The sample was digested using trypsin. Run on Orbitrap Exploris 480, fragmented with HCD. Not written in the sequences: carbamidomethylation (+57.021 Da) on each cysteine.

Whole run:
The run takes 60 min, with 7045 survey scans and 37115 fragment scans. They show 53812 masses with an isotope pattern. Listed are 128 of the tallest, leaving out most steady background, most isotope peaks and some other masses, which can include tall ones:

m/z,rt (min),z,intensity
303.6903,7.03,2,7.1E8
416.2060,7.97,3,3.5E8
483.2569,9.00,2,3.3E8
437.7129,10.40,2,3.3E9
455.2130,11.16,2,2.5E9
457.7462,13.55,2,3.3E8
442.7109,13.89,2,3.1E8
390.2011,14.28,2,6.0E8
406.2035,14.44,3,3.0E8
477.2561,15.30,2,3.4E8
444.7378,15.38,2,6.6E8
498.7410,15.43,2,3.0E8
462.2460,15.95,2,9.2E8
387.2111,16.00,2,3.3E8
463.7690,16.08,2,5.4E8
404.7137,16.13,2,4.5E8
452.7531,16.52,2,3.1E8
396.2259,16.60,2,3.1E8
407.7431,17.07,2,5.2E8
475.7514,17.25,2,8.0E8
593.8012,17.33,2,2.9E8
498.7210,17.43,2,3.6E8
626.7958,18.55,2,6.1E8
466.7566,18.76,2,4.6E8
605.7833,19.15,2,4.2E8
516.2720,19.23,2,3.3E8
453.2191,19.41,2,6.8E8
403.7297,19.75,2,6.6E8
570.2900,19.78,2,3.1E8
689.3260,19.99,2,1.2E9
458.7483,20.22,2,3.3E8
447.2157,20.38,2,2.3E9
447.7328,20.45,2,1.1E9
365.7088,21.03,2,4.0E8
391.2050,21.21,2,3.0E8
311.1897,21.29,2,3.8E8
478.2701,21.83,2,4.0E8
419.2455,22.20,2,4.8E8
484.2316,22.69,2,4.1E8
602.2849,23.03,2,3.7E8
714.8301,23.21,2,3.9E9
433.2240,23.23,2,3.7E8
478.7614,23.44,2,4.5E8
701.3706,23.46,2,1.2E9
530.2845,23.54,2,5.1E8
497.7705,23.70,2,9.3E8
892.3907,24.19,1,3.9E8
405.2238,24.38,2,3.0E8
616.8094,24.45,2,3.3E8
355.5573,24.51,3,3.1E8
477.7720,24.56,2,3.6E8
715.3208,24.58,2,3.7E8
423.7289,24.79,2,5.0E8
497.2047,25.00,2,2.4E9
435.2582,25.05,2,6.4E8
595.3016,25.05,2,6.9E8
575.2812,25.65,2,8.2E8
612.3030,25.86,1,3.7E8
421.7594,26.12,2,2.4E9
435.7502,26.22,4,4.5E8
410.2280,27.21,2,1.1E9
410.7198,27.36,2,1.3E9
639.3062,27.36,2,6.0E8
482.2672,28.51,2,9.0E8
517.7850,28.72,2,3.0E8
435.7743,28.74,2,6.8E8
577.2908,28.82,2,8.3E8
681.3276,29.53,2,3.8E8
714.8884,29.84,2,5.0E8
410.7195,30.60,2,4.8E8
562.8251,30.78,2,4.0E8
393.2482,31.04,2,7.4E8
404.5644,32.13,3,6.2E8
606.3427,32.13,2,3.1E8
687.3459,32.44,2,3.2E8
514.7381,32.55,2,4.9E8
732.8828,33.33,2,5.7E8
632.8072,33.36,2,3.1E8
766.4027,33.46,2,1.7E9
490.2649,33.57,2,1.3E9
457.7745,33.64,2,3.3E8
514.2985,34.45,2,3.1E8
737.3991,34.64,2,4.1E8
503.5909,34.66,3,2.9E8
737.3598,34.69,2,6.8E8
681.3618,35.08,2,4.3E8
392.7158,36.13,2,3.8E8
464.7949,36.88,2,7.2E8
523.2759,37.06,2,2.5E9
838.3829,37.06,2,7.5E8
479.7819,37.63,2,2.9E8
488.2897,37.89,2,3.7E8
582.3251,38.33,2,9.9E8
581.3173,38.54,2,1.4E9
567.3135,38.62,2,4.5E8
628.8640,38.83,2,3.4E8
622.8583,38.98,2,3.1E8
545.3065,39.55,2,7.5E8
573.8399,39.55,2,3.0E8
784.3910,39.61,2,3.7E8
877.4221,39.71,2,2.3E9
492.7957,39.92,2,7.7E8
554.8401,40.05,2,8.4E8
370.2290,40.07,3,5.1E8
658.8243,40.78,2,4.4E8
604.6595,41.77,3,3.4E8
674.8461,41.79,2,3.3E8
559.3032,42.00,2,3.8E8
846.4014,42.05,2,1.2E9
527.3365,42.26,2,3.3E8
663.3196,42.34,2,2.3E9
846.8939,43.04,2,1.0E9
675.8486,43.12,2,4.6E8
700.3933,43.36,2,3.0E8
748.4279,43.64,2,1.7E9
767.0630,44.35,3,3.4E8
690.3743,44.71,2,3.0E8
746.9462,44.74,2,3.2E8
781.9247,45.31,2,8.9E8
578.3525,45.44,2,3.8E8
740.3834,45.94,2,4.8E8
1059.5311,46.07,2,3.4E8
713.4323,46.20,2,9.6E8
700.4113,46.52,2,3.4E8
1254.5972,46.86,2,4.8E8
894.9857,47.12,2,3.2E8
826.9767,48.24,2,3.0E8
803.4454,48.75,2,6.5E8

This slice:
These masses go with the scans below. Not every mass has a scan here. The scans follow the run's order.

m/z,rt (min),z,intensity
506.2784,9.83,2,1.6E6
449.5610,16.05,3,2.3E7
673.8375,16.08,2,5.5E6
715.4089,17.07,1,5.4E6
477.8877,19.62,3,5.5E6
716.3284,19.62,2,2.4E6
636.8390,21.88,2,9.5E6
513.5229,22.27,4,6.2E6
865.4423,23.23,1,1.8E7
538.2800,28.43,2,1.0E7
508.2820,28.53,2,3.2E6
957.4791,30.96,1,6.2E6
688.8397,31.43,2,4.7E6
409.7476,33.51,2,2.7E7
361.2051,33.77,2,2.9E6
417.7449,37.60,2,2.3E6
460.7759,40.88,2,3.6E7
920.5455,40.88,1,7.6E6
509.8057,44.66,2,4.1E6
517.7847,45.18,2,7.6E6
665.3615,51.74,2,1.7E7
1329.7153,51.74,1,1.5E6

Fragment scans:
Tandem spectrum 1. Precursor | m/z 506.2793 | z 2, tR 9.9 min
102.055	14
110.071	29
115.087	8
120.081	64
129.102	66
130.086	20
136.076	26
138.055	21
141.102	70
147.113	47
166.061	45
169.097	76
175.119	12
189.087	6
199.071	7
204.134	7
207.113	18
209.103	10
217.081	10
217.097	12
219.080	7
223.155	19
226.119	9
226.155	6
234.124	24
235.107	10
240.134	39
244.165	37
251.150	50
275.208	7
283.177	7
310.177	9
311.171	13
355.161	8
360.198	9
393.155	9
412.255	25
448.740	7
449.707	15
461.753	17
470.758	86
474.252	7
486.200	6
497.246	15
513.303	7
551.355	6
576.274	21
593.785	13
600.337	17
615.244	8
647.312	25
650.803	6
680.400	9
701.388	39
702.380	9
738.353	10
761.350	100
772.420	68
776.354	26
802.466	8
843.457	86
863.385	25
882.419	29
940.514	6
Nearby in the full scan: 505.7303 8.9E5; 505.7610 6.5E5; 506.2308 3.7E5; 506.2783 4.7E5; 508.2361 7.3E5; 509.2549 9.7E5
Ions assigned:
y1-H2O: 129.102
y1-NH3: 130.086
a2: 141.102
y1: 147.113
b2: 169.097
TS internal: 189.087
y2-H2O: 226.155
b3: 240.134
y2: 244.165
a4: 283.177
b4: 311.171
y4: 412.255
y10-H2O 2+: 461.753
y10 2+: 470.758
y5: 513.303
y6: 600.337
y7: 701.388
y8: 772.420
y9: 843.457
y10: 940.514
Proposed peptide: APAATSTPAPK (prob. 99%)
Probably mixed in: FSEASEQGR/2 at m/z 505.73, with y1 175.119, b2 235.107, y3 360.198, y5 576.274, y6 647.312, y7 776.354, y8 863.385

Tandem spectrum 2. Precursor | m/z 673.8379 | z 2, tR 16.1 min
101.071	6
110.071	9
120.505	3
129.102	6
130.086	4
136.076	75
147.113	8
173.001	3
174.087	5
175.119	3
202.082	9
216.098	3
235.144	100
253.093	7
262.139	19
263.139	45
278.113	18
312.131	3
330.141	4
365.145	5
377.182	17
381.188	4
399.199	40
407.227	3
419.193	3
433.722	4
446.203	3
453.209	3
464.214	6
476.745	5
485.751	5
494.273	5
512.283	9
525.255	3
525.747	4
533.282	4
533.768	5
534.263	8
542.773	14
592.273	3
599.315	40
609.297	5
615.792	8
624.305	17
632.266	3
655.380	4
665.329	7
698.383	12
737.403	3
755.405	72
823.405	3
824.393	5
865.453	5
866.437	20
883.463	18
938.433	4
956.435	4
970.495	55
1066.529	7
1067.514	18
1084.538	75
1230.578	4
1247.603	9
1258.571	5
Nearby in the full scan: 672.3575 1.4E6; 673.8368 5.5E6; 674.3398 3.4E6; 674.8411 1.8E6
Ions assigned:
Imm-Q: 101.071
Imm-H: 110.071
y1-H2O: 129.102
y1-NH3: 130.086
Imm-Y: 136.076
y1: 147.113
NS-CO internal: 174.087
NS internal: 202.082
SQ internal: 216.098
a2: 235.144
HD internal: 253.093
y2: 262.139
b2: 263.139
YN internal: 278.113
NSQ-H2O internal: 312.131
NSQ internal: 330.141
YNS internal: 365.145
b3: 377.182
y3-H2O: 381.188
y3: 399.199
y8-NH3 2+: 433.722
b4-H2O: 446.203
SIHD internal: 453.209
b4: 464.214
y9-H2O 2+: 476.745
y9 2+: 485.751
y4-H2O: 494.273
y4: 512.283
y10-H2O 2+: 533.768
b10-H2O 2+: 534.263
y10 2+: 542.773
b5: 592.273
y5: 599.315
y11-NH3 2+: 615.792
y11 2+: 624.305
b6-NH3: 632.266
p-NH3 2+: 665.329
y6: 698.383
y7: 755.405
y8-H2O: 865.453
y8-NH3: 866.437
y8: 883.463
y9: 970.495
y10-H2O: 1066.529
y10: 1084.538
y11-NH3: 1230.578
y11: 1247.603
Proposed peptide: VYNSQGVSIHDK (prob. 99%)

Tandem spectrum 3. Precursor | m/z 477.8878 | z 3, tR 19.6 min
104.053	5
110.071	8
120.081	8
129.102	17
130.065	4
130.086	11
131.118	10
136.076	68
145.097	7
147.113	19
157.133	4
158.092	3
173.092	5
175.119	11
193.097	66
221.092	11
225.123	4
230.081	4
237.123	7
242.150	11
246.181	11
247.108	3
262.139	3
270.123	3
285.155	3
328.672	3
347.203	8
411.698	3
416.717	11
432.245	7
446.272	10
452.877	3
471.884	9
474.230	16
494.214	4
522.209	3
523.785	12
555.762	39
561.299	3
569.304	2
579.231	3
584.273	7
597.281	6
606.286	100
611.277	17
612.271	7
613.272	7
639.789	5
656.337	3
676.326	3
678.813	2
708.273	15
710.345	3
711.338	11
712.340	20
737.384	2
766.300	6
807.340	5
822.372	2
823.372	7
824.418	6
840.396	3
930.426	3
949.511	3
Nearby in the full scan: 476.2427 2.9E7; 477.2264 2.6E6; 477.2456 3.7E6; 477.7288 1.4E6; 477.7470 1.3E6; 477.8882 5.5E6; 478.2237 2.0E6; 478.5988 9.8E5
Ions assigned:
Imm-Y: 136.076
TA-CO internal: 145.097
y1-NH3: 158.092
TA internal: 173.092
y1: 175.119
a2: 193.097
b2: 221.092
y3: 347.203
y7 2+: 416.717
y4: 446.272
p-H2O 3+: 471.884
y8 2+: 474.230
y9 2+: 555.762
y5: 561.299
y10-H2O 2+: 597.281
y10 2+: 606.286
y6: 676.326
y11-H2O 2+: 678.813
y8-NH3: 930.426
Proposed peptide: GYTYDRDDVTAR (prob. 99%)

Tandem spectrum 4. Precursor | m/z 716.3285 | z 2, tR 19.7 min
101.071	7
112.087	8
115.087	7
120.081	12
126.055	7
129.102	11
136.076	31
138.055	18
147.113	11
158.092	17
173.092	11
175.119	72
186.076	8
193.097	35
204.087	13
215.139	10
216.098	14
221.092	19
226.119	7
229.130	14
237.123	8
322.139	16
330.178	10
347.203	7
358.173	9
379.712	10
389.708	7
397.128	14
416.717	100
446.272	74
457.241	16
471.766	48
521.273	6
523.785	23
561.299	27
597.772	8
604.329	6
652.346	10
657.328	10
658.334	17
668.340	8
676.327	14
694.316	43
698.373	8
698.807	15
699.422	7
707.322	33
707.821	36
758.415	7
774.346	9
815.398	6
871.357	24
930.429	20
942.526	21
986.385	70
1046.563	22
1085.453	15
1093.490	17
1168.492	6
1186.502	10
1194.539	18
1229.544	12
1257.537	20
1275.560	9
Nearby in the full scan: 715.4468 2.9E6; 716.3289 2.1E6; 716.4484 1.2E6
Same neutral mass as scan 3, in a different charge state and at about the same time. The peaks in common include scan 3's b2, y1, y3, y4, y5, y6 and y7 2+.
Ions assigned:
Imm-R-NH3: 112.087
Imm-Y: 136.076
y1-NH3: 158.092
TA internal: 173.092
y1: 175.119
a2: 193.097
b2: 221.092
y2-NH3: 229.130
b3: 322.139
y3-NH3: 330.178
y3: 347.203
y7 2+: 416.717
y4: 446.272
y5: 561.299
y10-NH3 2+: 597.772
y6: 676.327
p-H2O 2+: 707.322
p-NH3 2+: 707.821
y7-NH3: 815.398
b7: 871.357
y8-NH3: 930.429
b8: 986.385
b9: 1085.453
y9-NH3: 1093.490
b10-H2O: 1168.492
b10: 1186.502
y10-NH3: 1194.539
a11: 1229.544
b11: 1257.537
Proposed peptide: GYTYDRDDVTAR (prob. 99%)

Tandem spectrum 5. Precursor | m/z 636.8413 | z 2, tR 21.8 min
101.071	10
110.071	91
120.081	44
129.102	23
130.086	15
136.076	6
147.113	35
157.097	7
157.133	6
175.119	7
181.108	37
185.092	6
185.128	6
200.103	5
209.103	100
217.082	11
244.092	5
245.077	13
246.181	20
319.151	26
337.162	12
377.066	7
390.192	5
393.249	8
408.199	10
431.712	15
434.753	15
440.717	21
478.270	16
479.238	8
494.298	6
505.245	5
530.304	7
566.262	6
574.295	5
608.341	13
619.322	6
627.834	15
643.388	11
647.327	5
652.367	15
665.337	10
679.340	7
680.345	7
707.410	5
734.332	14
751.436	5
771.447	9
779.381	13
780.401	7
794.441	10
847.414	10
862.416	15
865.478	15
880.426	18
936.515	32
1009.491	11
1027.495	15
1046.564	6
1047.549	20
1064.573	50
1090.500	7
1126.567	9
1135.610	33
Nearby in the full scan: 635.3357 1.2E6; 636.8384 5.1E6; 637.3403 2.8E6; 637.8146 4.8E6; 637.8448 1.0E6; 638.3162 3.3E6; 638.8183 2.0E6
Ions assigned:
Imm-Q: 101.071
Imm-H: 110.071
Imm-F: 120.081
y1-H2O: 129.102
y1-NH3: 130.086
y1: 147.113
a2: 181.108
AQ internal: 200.103
b2: 209.103
y2: 246.181
b3-H2O: 319.151
b3: 337.162
b8 2+: 390.192
y3: 393.249
b4: 408.199
b9-H2O 2+: 431.712
b9 2+: 440.717
b5: 479.238
y4: 494.298
b10-H2O 2+: 505.245
y5: 608.341
p-H2O 2+: 627.834
b7-H2O: 647.327
b7: 665.337
y6: 707.410
b8: 779.381
y7: 794.441
b9-H2O: 862.416
y8: 865.478
b9: 880.426
y9: 936.515
b10-H2O: 1009.491
b10: 1027.495
y10-H2O: 1046.564
y10-NH3: 1047.549
y10: 1064.573
b11: 1126.567
y11: 1135.610
Proposed peptide: HAQAASVNTFVK (prob. 99%)

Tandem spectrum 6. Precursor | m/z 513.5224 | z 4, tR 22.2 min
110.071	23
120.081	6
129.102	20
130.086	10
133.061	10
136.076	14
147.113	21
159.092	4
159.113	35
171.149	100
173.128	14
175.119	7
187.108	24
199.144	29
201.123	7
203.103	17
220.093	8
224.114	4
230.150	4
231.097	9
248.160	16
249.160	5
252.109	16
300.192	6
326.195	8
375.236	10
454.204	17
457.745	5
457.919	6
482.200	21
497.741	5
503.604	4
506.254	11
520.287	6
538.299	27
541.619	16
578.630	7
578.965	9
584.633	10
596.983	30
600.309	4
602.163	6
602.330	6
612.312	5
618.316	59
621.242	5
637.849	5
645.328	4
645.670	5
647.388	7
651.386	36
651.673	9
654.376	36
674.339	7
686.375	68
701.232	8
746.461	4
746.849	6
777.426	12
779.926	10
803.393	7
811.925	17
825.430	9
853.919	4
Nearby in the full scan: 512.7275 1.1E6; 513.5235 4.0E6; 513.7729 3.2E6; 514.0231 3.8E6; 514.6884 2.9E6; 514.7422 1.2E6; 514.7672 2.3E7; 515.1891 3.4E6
Ions assigned:
Imm-H: 110.071
y1-H2O: 129.102
y1-NH3: 130.086
y1: 147.113
a2: 171.149
b2: 199.144
y4-NH3 2+: 201.123
TE-CO internal: 203.103
y2-H2O: 230.150
TE internal: 231.097
y2: 248.160
GGH internal: 252.109
b3: 300.192
y13 3+: 457.919
y14 3+: 503.604
y16 3+: 541.619
y17 3+: 584.633
y11 2+: 602.330
y18 3+: 618.316
y12 2+: 637.849
y13-CH4SO 2+: 654.376
y13 2+: 686.375
y16-CH4SO 2+: 779.926
y16 2+: 811.925
Proposed peptide: VVTEGGHPASGRPQLM(+15.99)GITK (prob. 90%)

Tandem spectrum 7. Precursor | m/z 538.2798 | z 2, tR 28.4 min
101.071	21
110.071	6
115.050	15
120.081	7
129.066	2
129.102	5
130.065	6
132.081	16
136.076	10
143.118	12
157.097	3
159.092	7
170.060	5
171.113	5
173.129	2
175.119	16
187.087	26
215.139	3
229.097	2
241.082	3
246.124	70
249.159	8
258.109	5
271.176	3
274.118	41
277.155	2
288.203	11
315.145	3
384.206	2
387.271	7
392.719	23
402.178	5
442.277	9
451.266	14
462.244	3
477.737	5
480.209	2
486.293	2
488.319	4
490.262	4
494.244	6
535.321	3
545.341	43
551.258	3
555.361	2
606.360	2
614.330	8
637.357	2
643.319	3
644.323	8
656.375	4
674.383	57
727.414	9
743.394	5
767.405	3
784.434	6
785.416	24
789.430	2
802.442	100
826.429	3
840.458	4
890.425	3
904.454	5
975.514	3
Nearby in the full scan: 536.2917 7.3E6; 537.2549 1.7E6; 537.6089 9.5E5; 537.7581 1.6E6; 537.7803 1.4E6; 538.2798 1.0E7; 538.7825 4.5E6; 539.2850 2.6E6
Ions assigned:
Imm-Q: 101.071
Imm-W: 159.092
y1: 175.119
a2: 246.124
QE internal: 258.109
y2-NH3: 271.176
b2: 274.118
y2: 288.203
WQ internal: 315.145
y3: 387.271
y7-H2O 2+: 392.719
b3: 402.178
y4: 488.319
y5: 545.341
y6-H2O: 656.375
y6: 674.383
y7-H2O: 784.434
y7-NH3: 785.416
y7: 802.442
Proposed peptide: SWQEGTVIR (prob. 99%)
Probably mixed in: AVDSM(+15.99)IPIGR/2 at m/z 537.78, with b2 171.113, y4 442.277, y5 555.361, y7 789.430, y8 904.454

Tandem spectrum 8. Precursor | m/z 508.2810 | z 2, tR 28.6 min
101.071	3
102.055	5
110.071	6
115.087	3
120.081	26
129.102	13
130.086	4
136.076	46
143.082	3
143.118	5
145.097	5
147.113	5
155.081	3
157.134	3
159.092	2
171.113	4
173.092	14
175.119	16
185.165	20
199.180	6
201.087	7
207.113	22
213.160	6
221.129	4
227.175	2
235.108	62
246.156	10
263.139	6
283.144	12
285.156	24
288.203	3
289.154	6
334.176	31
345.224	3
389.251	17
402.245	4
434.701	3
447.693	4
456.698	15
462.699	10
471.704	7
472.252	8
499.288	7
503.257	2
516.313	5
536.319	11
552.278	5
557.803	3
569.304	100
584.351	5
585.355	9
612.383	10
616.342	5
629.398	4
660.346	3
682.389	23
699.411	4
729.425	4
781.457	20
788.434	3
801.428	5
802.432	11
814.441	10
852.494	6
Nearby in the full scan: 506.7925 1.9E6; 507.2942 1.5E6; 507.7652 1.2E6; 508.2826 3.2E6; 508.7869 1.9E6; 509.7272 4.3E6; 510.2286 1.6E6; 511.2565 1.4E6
Ions assigned:
Imm-E: 102.055
Imm-Y: 136.076
AV-CO internal: 143.118
AV internal: 171.113
EA-CO internal: 173.092
y1: 175.119
VI-CO internal: 185.165
EA internal: 201.087
a2: 207.113
VI internal: 213.160
b2: 235.108
y2: 246.156
y5 2+: 285.156
b3: 334.176
y4: 472.252
y5-NH3: 552.278
y5: 569.304
y6: 682.389
y7: 781.457
y8: 852.494
Proposed peptide: YAVIPPEAR (prob. 99%)

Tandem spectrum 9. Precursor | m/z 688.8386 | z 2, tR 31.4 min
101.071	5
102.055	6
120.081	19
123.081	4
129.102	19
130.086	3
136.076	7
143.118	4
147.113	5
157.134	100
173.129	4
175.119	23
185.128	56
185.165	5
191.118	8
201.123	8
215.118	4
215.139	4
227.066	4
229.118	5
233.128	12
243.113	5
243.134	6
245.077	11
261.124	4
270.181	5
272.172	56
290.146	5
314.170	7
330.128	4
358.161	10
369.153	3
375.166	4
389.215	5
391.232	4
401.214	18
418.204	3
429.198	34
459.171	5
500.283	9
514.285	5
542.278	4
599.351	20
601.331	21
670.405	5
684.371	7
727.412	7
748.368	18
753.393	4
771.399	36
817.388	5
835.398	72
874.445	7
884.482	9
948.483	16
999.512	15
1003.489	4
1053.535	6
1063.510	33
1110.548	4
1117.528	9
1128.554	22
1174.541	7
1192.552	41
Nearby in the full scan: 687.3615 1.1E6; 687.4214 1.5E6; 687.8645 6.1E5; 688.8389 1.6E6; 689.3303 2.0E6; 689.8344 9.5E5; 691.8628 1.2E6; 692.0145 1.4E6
Ions assigned:
Imm-E: 102.055
a2: 157.134
IS-CO internal: 173.129
y1: 175.119
b2: 185.128
IS internal: 201.123
IE-CO internal: 215.139
ED-H2O internal: 227.066
DI internal: 229.118
IE internal: 243.134
ED internal: 245.077
y2: 272.172
b3: 314.170
IED internal: 358.161
y3: 401.214
y7 2+: 418.204
b4: 429.198
y4: 500.283
a5: 514.285
b5: 542.278
y5: 601.331
y6-CH4SO: 684.371
y6: 748.368
y7-CH4SO: 771.399
y7-H2O: 817.388
y7: 835.398
y8-CH4SO: 884.482
y8: 948.483
y9-CH4SO: 999.512
y9: 1063.510
y10-CH4SO: 1128.554
y10-H2O: 1174.541
y10: 1192.552
Proposed peptide: AIEDISM(+15.99)TVEPR (prob. 99%)

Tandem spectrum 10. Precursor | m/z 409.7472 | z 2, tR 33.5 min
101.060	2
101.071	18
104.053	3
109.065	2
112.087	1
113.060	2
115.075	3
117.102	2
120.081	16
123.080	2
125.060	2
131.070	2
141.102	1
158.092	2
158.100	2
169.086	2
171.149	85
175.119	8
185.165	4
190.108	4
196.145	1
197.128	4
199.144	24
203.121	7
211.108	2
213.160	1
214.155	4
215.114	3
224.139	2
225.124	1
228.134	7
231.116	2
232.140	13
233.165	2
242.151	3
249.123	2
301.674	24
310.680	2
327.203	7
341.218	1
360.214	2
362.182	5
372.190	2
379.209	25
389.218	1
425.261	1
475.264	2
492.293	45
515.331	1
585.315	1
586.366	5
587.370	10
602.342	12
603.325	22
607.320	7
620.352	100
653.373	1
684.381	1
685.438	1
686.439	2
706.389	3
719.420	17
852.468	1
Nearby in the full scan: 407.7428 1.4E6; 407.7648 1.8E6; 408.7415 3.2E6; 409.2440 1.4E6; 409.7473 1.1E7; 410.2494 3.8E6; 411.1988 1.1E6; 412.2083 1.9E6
Ions assigned:
Imm-Q: 101.071
Imm-R-NH3: 112.087
Imm-F: 120.081
y1-NH3: 158.092
a2: 171.149
y1: 175.119
b2: 199.144
QL-CO internal: 214.155
y2-NH3: 215.114
VQ internal: 228.134
y2: 232.140
QL internal: 242.151
y5 2+: 310.680
b3: 327.203
VQL internal: 341.218
y6 2+: 360.214
y3-NH3: 362.182
y3: 379.209
QLF internal: 389.218
y4-NH3: 475.264
y4: 492.293
y5-NH3: 603.325
y5: 620.352
y6: 719.420
Proposed peptide: VVQLFGR (prob. 99%)

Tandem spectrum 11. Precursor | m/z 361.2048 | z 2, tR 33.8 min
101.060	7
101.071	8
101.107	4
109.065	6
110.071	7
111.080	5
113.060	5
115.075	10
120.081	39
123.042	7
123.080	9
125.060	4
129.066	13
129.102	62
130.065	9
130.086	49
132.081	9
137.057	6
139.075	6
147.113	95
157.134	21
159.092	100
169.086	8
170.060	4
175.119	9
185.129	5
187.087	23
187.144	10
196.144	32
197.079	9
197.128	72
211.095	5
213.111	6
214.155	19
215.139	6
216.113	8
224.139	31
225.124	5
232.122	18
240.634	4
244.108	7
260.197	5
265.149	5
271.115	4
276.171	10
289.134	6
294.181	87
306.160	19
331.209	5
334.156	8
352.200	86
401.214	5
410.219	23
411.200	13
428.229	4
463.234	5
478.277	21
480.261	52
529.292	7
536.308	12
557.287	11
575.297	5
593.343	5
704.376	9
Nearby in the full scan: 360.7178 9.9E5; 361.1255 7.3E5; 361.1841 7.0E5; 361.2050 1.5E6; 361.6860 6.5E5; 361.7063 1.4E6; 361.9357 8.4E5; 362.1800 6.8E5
Ions assigned: nothing assigned
Proposed peptide: none found

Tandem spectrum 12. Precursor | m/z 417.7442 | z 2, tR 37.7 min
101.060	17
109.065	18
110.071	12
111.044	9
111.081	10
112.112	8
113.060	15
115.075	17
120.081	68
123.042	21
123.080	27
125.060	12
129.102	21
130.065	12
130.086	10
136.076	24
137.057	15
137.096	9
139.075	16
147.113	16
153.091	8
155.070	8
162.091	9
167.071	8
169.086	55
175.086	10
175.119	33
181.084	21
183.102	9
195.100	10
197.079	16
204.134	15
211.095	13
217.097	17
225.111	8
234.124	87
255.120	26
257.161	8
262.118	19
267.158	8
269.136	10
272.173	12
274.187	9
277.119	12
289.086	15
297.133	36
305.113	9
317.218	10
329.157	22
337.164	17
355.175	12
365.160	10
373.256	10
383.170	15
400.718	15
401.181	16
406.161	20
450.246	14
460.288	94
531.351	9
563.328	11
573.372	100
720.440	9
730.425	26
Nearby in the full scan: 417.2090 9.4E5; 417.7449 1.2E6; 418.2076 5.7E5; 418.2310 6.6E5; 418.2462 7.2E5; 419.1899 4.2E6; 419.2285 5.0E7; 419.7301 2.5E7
Ions assigned:
Imm-F: 120.081
y1: 175.119
a2: 234.124
y2-NH3: 257.161
b2: 262.118
y2: 274.187
y3: 373.256
y4: 460.288
y5: 573.372
y6: 720.440
Proposed peptide: NFLSVVR (prob. 99%)

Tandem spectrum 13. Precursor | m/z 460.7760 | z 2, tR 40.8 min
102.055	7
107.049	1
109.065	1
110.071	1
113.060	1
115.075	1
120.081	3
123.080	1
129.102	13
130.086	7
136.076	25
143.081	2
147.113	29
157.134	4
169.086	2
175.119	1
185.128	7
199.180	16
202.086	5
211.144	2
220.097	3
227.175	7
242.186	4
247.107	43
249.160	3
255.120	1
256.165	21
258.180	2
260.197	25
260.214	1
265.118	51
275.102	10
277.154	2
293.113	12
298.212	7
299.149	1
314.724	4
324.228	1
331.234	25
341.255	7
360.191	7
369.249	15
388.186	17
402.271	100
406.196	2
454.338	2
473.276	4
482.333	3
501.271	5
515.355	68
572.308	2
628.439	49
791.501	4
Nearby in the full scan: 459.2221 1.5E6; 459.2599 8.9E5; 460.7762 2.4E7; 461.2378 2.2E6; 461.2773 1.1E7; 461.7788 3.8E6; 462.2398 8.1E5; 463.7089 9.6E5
Ions assigned:
a1: 102.055
y1-H2O: 129.102
y1-NH3: 130.086
Imm-Y: 136.076
AA internal: 143.081
y1: 147.113
IA-CO internal: 157.134
IA internal: 185.128
LI-CO internal: 199.180
LI internal: 227.175
y2-H2O: 242.186
YL-CO internal: 249.160
IAA internal: 256.165
y5 2+: 258.180
y2: 260.197
a2: 265.118
b2-H2O: 275.102
YL internal: 277.154
b2: 293.113
LIA internal: 298.212
y6 2+: 314.724
y3: 331.234
LIAA internal: 369.249
b3-H2O: 388.186
y4: 402.271
b3: 406.196
b4-H2O: 501.271
y5: 515.355
b5-H2O: 572.308
y6: 628.439
y7: 791.501
Proposed peptide: EYLIAALK (prob. 99%)

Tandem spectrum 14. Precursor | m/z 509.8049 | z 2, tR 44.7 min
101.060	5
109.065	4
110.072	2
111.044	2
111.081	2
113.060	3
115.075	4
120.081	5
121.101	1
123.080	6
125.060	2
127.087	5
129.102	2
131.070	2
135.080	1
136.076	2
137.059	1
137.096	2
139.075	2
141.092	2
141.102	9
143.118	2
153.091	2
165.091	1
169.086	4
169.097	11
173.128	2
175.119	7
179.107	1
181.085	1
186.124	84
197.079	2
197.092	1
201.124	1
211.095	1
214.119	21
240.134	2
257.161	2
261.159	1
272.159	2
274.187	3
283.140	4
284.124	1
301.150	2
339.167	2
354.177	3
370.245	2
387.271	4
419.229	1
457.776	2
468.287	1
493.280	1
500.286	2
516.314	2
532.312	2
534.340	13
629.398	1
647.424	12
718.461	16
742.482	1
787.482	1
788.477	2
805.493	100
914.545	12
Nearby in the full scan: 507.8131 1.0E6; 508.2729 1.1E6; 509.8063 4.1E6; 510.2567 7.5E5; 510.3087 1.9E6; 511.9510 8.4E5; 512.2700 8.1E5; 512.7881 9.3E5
Ions assigned:
Imm-F: 120.081
y1: 175.119
a2: 186.124
b2-NH3: 197.092
b2: 214.119
y2-NH3: 257.161
LF internal: 261.159
SAL internal: 272.159
y2: 274.187
b3-H2O: 283.140
b3-NH3: 284.124
b3: 301.150
b4-H2O: 354.177
y3-NH3: 370.245
y3: 387.271
SALF internal: 419.229
y4: 534.340
y5: 647.424
y6: 718.461
y7-H2O: 787.482
y7: 805.493
Proposed peptide: NVSALFLVR (prob. 99%)

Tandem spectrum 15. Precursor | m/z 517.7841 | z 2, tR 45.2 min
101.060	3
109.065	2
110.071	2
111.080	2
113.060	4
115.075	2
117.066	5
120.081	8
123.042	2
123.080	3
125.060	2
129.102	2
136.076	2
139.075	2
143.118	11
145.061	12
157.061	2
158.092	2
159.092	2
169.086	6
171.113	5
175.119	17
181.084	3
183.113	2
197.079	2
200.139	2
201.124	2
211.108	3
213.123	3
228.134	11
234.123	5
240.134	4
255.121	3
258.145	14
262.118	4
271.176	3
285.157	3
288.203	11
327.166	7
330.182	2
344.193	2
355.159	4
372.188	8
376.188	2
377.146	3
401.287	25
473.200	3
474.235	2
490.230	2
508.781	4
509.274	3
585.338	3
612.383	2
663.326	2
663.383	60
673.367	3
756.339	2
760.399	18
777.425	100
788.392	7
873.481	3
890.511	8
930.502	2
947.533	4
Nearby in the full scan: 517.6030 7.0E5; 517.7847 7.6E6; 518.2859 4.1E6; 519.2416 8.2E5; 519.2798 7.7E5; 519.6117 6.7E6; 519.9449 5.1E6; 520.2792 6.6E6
Ions assigned:
a2: 117.066
Imm-F: 120.081
GL-CO internal: 143.118
b2: 145.061
y1-NH3: 158.092
GL internal: 171.113
y1: 175.119
LN-CO internal: 200.139
LN internal: 228.134
NF-CO internal: 234.123
b3-H2O: 240.134
b3: 258.145
NF internal: 262.118
y2-NH3: 271.176
GLN internal: 285.157
y2: 288.203
a4: 344.193
b4-NH3: 355.159
b4: 372.188
FDI internal: 376.188
NFD internal: 377.146
y3: 401.287
LNFD internal: 490.230
p-H2O 2+: 508.781
p-NH3 2+: 509.274
y5: 663.383
y6-NH3: 760.399
y6: 777.425
y7-NH3: 873.481
y7: 890.511
y8-NH3: 930.502
y8: 947.533
Proposed peptide: SGLNFDILR (prob. 99%)

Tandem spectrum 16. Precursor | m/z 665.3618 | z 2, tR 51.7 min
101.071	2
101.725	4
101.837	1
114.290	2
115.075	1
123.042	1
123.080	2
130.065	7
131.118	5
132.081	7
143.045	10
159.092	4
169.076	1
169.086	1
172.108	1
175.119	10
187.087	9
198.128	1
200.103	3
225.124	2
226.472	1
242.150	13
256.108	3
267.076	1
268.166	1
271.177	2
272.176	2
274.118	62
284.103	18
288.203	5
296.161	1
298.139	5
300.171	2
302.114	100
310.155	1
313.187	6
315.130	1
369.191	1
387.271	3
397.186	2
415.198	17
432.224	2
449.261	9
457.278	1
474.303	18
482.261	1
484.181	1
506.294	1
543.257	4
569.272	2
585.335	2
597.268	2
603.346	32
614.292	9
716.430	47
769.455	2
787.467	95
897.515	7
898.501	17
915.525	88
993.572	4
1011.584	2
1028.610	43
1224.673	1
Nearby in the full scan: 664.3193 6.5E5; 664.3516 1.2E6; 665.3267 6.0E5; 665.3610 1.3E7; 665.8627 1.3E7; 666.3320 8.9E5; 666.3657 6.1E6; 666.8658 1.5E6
Ions assigned:
Imm-Q: 101.071
Imm-W: 159.092
QA-CO internal: 172.108
y1: 175.119
QA internal: 200.103
LQ internal: 242.150
y2-NH3: 271.177
WL-CO internal: 272.176
a2: 274.118
b2-H2O: 284.103
y2: 288.203
WL internal: 300.171
b2: 302.114
LQA internal: 313.187
y3: 387.271
b3-H2O: 397.186
b3: 415.198
y8-H2O 2+: 449.261
y4-NH3: 457.278
y4: 474.303
y9-NH3 2+: 506.294
b4: 543.257
y5-H2O: 585.335
b5-NH3: 597.268
y5: 603.346
b5: 614.292
y6: 716.430
y7-H2O: 769.455
y7: 787.467
y8-H2O: 897.515
y8-NH3: 898.501
y8: 915.525
y9-NH3: 1011.584
y9: 1028.610
Proposed peptide: DWLQAIESVIR (prob. 99%)

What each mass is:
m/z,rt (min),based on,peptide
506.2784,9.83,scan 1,APAATSTPAPK
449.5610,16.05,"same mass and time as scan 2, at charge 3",VYNSQGVSIHDK
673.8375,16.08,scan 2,VYNSQGVSIHDK
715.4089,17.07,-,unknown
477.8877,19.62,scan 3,GYTYDRDDVTAR
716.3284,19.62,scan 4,GYTYDRDDVTAR
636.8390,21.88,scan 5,HAQAASVNTFVK
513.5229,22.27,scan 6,VVTEGGHPASGRPQLM(+15.99)GITK
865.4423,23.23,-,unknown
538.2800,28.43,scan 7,SWQEGTVIR
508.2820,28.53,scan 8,YAVIPPEAR
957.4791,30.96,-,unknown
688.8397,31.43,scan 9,AIEDISM(+15.99)TVEPR
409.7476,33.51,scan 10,VVQLFGR
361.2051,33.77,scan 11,unknown
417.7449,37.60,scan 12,NFLSVVR
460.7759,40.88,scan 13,EYLIAALK
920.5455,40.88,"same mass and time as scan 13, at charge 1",EYLIAALK
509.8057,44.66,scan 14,NVSALFLVR
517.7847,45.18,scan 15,SGLNFDILR
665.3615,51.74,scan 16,DWLQAIESVIR
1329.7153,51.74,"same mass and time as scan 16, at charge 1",DWLQAIESVIR